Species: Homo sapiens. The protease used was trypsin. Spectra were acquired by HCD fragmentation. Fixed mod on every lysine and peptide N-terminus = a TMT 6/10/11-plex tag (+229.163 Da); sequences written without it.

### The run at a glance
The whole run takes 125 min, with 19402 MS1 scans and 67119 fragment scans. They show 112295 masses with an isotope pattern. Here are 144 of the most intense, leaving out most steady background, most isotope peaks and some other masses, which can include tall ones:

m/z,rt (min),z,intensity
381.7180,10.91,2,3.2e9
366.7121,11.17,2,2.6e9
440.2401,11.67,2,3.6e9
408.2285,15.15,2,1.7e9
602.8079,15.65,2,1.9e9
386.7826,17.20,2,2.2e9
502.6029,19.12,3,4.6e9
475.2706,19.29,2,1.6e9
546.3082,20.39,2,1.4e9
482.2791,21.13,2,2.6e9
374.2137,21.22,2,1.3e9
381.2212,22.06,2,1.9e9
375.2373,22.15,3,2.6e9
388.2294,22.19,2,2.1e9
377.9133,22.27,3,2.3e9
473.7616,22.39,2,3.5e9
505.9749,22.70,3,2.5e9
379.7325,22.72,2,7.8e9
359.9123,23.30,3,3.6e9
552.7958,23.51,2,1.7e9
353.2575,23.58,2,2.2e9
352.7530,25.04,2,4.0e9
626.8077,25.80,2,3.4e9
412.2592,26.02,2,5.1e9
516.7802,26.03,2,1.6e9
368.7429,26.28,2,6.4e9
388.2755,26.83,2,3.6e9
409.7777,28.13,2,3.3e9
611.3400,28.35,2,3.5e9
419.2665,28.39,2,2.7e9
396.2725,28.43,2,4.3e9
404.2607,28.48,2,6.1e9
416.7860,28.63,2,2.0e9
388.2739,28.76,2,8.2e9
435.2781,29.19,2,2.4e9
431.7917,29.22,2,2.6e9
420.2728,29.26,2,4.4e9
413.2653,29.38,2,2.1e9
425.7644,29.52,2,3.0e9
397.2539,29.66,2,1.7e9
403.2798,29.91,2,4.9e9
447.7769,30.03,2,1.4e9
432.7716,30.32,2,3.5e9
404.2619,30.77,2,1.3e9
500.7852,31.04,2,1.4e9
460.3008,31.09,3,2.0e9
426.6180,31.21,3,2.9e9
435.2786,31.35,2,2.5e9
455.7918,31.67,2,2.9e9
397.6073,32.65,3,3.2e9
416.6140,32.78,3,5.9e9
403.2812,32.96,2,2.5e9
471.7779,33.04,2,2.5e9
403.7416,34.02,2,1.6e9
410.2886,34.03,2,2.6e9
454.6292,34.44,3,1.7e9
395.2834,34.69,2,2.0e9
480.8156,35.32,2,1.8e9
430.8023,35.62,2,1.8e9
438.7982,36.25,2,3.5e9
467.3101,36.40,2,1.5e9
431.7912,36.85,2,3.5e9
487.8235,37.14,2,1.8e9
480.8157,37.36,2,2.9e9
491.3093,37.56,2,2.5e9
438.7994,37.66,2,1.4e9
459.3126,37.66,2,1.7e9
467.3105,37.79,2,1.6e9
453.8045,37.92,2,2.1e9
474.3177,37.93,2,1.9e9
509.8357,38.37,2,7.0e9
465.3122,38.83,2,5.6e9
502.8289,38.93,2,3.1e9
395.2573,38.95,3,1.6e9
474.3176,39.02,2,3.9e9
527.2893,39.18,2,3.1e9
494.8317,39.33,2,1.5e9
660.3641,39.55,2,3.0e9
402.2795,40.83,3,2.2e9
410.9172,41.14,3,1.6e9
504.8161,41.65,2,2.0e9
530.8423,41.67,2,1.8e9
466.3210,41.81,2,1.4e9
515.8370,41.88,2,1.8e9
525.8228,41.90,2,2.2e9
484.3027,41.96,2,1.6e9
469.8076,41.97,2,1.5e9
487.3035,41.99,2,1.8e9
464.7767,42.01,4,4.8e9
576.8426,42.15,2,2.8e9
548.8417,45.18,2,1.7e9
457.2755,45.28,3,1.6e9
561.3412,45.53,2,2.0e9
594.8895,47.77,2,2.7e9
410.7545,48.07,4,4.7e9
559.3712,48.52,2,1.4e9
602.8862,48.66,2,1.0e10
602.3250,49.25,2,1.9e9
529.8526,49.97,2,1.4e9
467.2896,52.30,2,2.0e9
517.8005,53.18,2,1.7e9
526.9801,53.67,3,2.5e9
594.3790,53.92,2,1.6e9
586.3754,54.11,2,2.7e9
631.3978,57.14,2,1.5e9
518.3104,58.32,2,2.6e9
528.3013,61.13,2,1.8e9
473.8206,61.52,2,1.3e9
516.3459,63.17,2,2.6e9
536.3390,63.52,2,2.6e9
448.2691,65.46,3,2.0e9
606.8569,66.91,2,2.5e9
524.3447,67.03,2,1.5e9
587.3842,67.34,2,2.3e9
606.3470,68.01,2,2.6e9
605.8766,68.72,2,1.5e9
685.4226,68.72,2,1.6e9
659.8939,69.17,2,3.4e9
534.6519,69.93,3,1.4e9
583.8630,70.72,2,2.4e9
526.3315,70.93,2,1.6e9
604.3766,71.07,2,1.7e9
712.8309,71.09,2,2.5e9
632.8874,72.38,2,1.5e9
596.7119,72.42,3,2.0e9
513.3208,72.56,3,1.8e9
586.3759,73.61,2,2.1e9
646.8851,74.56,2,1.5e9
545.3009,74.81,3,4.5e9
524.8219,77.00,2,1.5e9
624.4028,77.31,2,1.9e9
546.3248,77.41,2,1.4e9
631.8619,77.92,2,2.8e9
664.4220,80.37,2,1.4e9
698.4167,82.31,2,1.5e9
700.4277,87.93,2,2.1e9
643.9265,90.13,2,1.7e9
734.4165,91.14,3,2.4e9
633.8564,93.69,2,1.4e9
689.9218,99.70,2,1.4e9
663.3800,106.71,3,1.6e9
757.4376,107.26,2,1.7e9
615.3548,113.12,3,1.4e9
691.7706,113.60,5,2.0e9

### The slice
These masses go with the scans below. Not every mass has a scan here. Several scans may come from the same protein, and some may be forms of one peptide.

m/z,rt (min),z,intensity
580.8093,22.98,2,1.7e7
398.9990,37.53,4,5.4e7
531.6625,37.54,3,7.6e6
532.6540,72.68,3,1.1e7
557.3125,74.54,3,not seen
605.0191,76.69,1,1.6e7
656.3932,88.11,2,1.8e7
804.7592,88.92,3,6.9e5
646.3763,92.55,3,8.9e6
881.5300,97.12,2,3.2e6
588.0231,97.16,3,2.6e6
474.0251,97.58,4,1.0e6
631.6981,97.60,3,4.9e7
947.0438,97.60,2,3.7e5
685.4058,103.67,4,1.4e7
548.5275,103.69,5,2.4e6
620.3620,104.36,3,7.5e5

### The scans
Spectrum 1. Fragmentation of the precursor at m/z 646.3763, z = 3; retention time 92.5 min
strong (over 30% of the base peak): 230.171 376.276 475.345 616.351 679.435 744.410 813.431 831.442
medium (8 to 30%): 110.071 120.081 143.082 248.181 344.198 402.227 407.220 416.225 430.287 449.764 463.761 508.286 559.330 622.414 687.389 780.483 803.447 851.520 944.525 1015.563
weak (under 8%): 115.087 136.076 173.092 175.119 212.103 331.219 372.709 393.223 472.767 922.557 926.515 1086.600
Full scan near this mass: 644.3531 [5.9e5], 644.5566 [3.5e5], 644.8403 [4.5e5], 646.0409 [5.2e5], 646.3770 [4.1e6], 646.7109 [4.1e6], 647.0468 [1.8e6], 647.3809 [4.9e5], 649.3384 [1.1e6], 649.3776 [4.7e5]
Peak identities:
376.28  y1
475.35  y2
622.41  y3
679.44  y4
780.48  y5
851.52  y6
922.56  y7
331.22  b1
430.29  b2
559.33  b3
616.35  b4
687.39  b5
744.41  b6
831.44  b7
944.53  b8
1015.56  b9
1086.60  b10
813.43  b7-18
926.52  b8-18
803.45  a7
115.09  internal-AA-28
143.08  internal-AA
173.09  internal-AT
120.08  imm F
230.17  cleaved tag
Top candidate: TVEGAGSIAAATGFVK
Probability correct: 0.99

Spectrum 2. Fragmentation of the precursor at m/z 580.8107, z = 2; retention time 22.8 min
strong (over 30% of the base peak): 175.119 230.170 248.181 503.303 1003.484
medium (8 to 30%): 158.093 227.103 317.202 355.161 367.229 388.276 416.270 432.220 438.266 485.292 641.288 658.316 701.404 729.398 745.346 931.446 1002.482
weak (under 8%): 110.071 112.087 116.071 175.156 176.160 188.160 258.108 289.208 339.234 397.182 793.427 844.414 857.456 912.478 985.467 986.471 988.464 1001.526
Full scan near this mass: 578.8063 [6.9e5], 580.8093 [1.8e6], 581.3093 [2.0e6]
Peak identities:
175.12  y1
432.22  y3
658.32  y5
745.35  y6
844.41  y7
317.20  b1
416.27  b2
503.30  b3
729.40  b5
857.46  b6
158.09  y1-17
641.29  y5-17
485.29  b3-18
289.21  a1
388.28  a2
701.40  a5
355.16  internal-PEQ
112.09  imm R-17
230.17  cleaved tag
Top candidate: SVSPEQER
Probability correct: 0.99

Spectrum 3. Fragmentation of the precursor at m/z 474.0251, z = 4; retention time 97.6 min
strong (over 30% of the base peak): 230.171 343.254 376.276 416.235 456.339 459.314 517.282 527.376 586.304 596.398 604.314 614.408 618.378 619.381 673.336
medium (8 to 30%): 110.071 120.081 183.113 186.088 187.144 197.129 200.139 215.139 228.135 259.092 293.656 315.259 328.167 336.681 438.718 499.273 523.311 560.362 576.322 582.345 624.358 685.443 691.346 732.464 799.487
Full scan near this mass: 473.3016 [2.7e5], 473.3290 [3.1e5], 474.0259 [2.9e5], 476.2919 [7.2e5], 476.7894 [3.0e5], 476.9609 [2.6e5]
Peak identities:
376.28  y1
523.31  y2
624.36  y3
343.25  b1
456.34  b2
527.38  b3
614.41  b4
685.44  b5
799.49  b6
459.31  y2-64
560.36  y3-64
596.40  b4-18
315.26  a1
230.17  cleaved tag
Top candidate: LLASANLEEVTM[+15.9949]K
Probability correct: 0.99

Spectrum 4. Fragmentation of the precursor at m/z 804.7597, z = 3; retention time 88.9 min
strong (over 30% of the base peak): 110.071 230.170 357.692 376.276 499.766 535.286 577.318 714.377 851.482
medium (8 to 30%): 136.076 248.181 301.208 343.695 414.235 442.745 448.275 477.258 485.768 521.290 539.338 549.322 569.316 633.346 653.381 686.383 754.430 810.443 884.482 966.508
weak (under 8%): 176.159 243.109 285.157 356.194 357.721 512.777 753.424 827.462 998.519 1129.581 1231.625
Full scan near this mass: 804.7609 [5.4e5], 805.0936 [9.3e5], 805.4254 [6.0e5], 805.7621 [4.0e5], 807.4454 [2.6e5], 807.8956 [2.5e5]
Peak identities:
376.28  y1
539.34  y2
653.38  y3
754.43  y4
851.48  y5
966.51  y6
1129.58  y7
301.21  b1
448.28  b2
577.32  b3
714.38  b4
357.69  b4(2+)
827.46  b5
414.24  b5(2+)
884.48  b6
442.75  b6(2+)
998.52  b7
499.77  b7(2+)
535.29  b8(2+)
633.35  b10-18(2+)
549.32  a3
686.38  a4
243.11  internal-GNA
285.16  internal-LGN
356.19  internal-LGNA
110.07  imm H
136.08  imm Y
230.17  cleaved tag
Top candidate: AFEHLGNALTYDPTNYK
Probability correct: 0.99

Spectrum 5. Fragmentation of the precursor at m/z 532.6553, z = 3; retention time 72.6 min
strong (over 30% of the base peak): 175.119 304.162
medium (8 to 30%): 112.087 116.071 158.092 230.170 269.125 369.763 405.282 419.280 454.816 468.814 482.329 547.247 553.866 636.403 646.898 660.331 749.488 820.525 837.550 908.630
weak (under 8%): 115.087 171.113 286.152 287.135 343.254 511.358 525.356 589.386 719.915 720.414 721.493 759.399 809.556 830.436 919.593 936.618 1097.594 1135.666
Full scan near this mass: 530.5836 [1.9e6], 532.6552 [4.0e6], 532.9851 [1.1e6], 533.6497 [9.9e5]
Peak identities:
175.12  y1
304.16  y2
547.25  y5
660.33  y6
759.40  y7
830.44  y8
1097.59  y11
343.25  b1
837.55  b6
419.28  b6(2+)
936.62  b7
468.81  b7(2+)
525.36  b8(2+)
553.87  b9(2+)
589.39  b10(2+)
646.90  b11(2+)
158.09  y1-17
286.15  y2-18
287.14  y2-17
482.33  b2-17
636.40  b4-17
749.49  b5-17
820.53  b6-17
919.59  b7-17
809.56  a6
908.63  a7
171.11  internal-GL
112.09  imm R-17
230.17  cleaved tag
Top candidate: LRPGLAVLGADER
Probability correct: 0.99

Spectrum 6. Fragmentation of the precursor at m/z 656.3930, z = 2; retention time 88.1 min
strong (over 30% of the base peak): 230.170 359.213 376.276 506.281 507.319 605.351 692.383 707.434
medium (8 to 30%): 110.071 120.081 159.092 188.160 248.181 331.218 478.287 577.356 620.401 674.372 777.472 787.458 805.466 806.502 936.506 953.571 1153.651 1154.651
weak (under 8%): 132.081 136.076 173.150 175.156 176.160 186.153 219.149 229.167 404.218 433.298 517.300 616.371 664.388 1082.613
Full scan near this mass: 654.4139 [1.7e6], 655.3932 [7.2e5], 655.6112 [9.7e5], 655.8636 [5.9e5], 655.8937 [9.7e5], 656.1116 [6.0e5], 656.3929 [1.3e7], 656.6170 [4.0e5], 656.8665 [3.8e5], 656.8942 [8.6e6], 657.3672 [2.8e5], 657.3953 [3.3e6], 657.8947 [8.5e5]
Peak identities:
376.28  y1
507.32  y2
620.40  y3
707.43  y4
806.50  y5
953.57  y6
359.21  b1
506.28  b2
605.35  b3
692.38  b4
805.47  b5
936.51  b6
674.37  b4-18
787.46  b5-18
331.22  a1
478.29  a2
577.36  a3
664.39  a4
777.47  a5
120.08  imm F
230.17  cleaved tag
Top candidate: EFVSIMK
Probability correct: 0.99

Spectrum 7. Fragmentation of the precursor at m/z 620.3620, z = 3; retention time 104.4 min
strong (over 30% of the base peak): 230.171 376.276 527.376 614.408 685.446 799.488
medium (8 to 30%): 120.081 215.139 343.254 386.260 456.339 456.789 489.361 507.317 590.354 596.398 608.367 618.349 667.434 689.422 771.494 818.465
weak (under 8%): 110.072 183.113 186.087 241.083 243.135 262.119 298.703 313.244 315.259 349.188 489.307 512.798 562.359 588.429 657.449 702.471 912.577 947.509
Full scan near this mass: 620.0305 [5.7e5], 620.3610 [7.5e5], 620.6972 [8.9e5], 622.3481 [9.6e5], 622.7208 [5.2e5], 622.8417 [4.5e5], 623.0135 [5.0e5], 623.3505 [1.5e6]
Compared with scan 3, this peptide measures about 34.01 Da lighter. Shared peaks include scan 3's b1, b2, b3, b4, b5, b6 and y1. Moved by the same mass: scan 3's y3 to 590.35.
Peak identities:
376.28  y1
507.32  y2
590.35  y3
689.42  y4
818.47  y5
947.51  y6
343.25  b1
456.34  b2
527.38  b3
614.41  b4
685.45  b5
799.49  b6
912.58  b7
489.31  y2-18
596.40  b4-18
667.43  b5-18
315.26  a1
657.45  a5
771.49  a6
183.11  internal-VT[-18.0106]
186.09  internal-AN
215.14  internal-LE-28
243.14  internal-LE
230.17  cleaved tag
Top candidate: LLASANLEEVT[-18.0106]MK
Probability correct: 0.85

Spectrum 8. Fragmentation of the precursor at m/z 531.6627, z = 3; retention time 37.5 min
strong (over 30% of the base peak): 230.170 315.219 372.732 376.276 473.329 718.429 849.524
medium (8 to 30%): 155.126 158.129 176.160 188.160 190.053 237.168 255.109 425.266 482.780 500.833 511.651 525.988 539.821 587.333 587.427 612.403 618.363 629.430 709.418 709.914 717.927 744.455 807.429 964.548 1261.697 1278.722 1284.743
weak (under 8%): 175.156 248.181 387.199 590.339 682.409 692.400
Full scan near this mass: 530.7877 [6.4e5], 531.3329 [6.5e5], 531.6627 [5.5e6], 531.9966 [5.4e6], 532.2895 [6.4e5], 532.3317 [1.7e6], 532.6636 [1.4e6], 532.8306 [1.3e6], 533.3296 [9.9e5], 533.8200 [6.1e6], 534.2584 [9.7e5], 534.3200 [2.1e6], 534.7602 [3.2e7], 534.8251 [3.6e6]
Peak identities:
376.28  y1
473.33  y2
237.17  y2(2+)
629.43  y3
315.22  y3(2+)
744.46  y4
372.73  y4(2+)
587.43  b1
849.52  b3
425.27  b3(2+)
964.55  b4
482.78  b4(2+)
612.40  y3-17
525.99  parent-17(3+)
230.17  cleaved tag
Top candidate: KFDDRPK
Probability correct: 0.99

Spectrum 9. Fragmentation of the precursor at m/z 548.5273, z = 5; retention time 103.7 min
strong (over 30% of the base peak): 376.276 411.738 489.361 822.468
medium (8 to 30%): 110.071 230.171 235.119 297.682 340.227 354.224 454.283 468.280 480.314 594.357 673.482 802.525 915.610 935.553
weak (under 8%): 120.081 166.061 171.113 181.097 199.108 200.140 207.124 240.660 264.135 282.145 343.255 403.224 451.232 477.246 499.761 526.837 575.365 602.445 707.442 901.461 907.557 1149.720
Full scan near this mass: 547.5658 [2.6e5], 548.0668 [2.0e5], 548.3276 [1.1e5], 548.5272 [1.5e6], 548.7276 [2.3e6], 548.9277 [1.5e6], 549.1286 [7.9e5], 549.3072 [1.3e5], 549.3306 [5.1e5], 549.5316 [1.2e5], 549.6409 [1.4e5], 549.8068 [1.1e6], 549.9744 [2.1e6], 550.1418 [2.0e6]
Peak identities:
376.28  y1
489.36  y2
602.45  y3
673.48  y4
802.53  y5
915.61  y6
526.84  y7(2+)
1149.72  y8
575.37  y8(2+)
343.26  b1
480.31  b2
240.66  b2(2+)
594.36  b3
297.68  b3(2+)
707.44  b4
354.22  b4(2+)
822.47  b5
411.74  b5(2+)
935.55  b6
468.28  b6(2+)
403.22  b5-17(2+)
907.56  a6
171.11  internal-PT-28
181.10  internal-PT-18
199.11  internal-PT
207.12  internal-PH-28
235.12  internal-PH
451.23  internal-HIEA
477.25  internal-PHIE
110.07  imm H
230.17  cleaved tag
Top candidate: IHNIDIPTTQQVPHIEALLK
Probability correct: 0.99

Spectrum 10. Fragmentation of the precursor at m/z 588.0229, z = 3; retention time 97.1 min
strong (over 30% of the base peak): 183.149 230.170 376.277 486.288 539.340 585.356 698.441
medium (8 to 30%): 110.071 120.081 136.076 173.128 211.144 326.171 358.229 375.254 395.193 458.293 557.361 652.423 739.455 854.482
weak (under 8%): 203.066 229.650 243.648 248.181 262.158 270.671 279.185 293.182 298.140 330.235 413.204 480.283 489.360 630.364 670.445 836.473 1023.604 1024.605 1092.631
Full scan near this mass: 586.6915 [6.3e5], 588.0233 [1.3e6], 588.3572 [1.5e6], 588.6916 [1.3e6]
Peak identities:
376.28  y1
539.34  y2
652.42  y3
739.46  y4
854.48  y5
358.23  b1
486.29  b2
585.36  b3
698.44  b4
1023.60  b7
836.47  y5-18
1092.63  b8-18
330.24  a1
458.29  a2
557.36  a3
670.45  a4
183.15  internal-LP-28
203.07  internal-DS
211.14  internal-LP
326.17  internal-PLD
413.20  internal-PLDS
136.08  imm Y
230.17  cleaved tag
1024.61  b7 isotope
Top candidate: QQVLPLDSIYK
Probability correct: 0.99

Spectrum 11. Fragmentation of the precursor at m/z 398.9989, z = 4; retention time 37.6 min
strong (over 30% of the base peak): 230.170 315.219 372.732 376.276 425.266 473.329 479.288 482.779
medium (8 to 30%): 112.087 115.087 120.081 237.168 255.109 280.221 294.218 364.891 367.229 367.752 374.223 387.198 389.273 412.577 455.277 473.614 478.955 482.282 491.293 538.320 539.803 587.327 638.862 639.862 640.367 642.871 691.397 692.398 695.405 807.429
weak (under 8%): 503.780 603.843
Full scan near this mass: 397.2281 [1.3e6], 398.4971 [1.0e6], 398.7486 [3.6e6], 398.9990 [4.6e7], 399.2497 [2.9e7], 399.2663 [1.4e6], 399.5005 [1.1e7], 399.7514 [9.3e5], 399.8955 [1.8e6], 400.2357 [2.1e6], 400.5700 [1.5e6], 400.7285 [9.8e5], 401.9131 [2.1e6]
The same neutral mass as scan 8, in a different charge state and at about the same time. Shared peaks include scan 8's b3(2+), b4(2+), y1, y2, y2(2+), y3(2+) and y4(2+).
Peak identities:
376.28  y1
473.33  y2
237.17  y2(2+)
315.22  y3(2+)
372.73  y4(2+)
503.78  y6(2+)
294.22  b1(2+)
367.75  b2(2+)
425.27  b3(2+)
482.78  b4(2+)
374.22  b5(3+)
112.09  imm R-17
120.08  imm F
230.17  cleaved tag
Top candidate: KFDDRPK
Probability correct: 0.99

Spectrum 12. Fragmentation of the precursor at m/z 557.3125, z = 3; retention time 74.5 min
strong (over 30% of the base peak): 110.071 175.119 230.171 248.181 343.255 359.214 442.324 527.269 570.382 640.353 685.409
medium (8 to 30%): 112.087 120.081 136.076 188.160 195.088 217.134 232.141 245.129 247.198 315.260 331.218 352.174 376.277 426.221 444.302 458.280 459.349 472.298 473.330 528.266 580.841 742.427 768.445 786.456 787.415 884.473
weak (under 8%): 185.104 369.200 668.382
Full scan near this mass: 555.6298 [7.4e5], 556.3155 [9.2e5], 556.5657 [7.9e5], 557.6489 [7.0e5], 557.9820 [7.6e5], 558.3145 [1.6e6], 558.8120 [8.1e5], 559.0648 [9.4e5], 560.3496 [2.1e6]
Peak identities:
175.12  y1
232.14  y2
369.20  y3
185.10  y3(2+)
426.22  y4
527.27  y5
640.35  y6
787.42  y7
884.47  y8
343.26  b1
442.32  b2
570.38  b3
685.41  b4
786.46  b5
352.17  y3-17
668.38  b4-17
768.45  b5-18
315.26  a1
195.09  internal-GH
217.13  internal-PF-28
245.13  internal-PF
110.07  imm H
112.09  imm R-17
120.08  imm F
230.17  cleaved tag
Top candidate: LVQDTPFLTGHGR
Probability correct: 0.99

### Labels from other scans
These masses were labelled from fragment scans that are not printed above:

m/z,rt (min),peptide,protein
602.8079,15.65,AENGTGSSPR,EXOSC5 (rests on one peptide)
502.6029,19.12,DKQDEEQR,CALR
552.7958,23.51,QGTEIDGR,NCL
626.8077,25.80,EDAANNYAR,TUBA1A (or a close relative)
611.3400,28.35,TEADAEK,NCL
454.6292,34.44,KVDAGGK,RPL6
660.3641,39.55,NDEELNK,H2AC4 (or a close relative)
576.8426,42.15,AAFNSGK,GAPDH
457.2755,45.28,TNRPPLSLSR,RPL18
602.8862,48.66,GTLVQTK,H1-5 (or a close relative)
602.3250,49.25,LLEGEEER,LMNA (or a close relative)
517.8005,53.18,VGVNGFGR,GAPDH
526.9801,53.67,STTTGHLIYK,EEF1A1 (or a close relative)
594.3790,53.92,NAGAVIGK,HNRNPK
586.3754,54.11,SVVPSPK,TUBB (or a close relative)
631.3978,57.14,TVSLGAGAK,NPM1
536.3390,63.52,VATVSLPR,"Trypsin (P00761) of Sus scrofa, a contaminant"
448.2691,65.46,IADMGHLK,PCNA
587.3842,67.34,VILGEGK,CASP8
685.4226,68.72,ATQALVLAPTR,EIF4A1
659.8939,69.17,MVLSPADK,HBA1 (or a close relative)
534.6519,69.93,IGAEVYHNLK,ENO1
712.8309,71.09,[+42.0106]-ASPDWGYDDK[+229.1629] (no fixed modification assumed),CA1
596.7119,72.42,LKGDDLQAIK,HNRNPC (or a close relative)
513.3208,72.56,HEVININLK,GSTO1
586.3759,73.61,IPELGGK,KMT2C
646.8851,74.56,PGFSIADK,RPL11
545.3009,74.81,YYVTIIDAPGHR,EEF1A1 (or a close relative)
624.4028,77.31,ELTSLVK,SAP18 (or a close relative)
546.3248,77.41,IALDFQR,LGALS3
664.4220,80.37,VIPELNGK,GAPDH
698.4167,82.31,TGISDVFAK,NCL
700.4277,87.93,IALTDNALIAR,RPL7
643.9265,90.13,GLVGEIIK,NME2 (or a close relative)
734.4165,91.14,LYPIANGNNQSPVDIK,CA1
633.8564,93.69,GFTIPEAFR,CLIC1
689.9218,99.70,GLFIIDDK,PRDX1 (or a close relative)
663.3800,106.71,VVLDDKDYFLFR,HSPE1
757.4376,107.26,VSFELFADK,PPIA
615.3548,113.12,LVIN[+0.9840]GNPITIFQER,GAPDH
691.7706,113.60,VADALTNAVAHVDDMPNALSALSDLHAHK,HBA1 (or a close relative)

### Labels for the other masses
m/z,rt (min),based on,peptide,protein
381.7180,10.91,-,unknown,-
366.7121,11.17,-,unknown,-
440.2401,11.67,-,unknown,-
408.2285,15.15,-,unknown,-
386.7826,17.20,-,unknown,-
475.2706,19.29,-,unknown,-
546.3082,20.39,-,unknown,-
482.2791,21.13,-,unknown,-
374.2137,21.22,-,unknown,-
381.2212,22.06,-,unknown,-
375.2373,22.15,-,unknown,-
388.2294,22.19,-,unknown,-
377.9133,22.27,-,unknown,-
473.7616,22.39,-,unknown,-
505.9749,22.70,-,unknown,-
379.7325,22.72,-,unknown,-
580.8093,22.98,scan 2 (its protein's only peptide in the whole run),SVSPEQER,TBC1D17 (rests on one peptide)
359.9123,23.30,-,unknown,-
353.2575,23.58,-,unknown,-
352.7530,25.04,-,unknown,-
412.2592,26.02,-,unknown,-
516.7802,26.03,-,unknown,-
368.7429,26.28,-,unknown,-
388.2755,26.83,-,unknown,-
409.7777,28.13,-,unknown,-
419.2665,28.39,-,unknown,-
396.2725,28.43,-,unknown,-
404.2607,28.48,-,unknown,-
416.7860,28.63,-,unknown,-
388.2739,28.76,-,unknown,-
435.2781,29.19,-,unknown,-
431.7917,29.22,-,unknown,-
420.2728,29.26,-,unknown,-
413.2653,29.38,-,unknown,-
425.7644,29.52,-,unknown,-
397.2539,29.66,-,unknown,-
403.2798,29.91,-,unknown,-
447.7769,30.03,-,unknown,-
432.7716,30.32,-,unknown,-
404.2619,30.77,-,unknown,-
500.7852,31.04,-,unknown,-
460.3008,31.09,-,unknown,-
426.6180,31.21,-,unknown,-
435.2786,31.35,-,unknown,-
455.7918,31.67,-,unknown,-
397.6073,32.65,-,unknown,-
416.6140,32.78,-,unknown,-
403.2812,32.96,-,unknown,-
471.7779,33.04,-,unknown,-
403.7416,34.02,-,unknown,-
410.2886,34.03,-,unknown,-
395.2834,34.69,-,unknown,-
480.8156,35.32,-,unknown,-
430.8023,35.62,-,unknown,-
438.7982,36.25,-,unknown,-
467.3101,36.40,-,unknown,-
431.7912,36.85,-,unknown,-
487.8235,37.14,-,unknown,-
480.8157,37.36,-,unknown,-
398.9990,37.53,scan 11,KFDDRPK,NUFIP2
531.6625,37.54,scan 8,KFDDRPK,NUFIP2
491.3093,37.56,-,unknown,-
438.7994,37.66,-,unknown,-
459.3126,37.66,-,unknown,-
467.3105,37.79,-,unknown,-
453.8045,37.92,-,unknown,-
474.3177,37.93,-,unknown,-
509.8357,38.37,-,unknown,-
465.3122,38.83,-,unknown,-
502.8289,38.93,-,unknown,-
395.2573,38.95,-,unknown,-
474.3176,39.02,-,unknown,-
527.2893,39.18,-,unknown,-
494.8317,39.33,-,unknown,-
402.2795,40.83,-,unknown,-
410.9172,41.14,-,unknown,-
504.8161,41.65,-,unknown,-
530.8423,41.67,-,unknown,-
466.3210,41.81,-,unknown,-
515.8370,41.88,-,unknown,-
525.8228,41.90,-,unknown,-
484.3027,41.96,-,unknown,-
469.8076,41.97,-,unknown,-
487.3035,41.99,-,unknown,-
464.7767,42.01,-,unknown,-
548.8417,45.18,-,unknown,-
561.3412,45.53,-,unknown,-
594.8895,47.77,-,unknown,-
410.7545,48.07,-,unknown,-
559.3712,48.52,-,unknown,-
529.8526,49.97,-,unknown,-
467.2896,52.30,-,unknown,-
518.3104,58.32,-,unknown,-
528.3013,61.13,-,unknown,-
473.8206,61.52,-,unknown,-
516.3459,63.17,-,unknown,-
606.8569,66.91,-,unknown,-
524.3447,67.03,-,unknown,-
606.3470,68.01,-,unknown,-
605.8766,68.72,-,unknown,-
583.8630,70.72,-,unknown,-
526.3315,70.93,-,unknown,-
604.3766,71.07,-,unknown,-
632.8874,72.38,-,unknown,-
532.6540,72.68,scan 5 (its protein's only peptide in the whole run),LRPGLAVLGADER,HAGHL (rests on one peptide)
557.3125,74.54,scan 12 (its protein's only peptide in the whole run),LVQDTPFLTGHGR,CARD19 (rests on one peptide)
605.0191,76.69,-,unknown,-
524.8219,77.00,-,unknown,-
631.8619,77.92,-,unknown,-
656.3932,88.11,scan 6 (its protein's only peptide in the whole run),EFVSIMK,MICU1 (rests on one peptide)
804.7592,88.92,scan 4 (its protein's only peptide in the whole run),AFEHLGNALTYDPTNYK,BBS4 (rests on one peptide)
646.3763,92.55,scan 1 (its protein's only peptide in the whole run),TVEGAGSIAAATGFVK,SNCA (rests on one peptide)
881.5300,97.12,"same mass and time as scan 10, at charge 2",QQVLPLDSIYK,SMCHD1
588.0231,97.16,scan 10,QQVLPLDSIYK,SMCHD1
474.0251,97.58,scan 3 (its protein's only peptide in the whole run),LLASANLEEVTM[+15.9949]K,DEK (rests on one peptide)
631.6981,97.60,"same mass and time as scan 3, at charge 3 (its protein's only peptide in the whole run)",LLASANLEEVTM[+15.9949]K,DEK (rests on one peptide)
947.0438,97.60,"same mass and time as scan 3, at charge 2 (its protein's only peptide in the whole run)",LLASANLEEVTM[+15.9949]K,DEK (rests on one peptide)
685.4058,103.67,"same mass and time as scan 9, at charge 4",IHNIDIPTTQQVPHIEALLK,SMCHD1
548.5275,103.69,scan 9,IHNIDIPTTQQVPHIEALLK,SMCHD1
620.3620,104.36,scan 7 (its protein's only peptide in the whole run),LLASANLEEVT[-18.0106]MK,DEK (rests on one peptide)

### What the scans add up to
- Scans 9 and 10: 2 peptides of Structural maintenance of chromosomes flexible hinge domain-containing protein 1 (SMCHD1, A6NHR9). These scans cover residues 1674-1693 and 1771-1781 of its 2005 residues.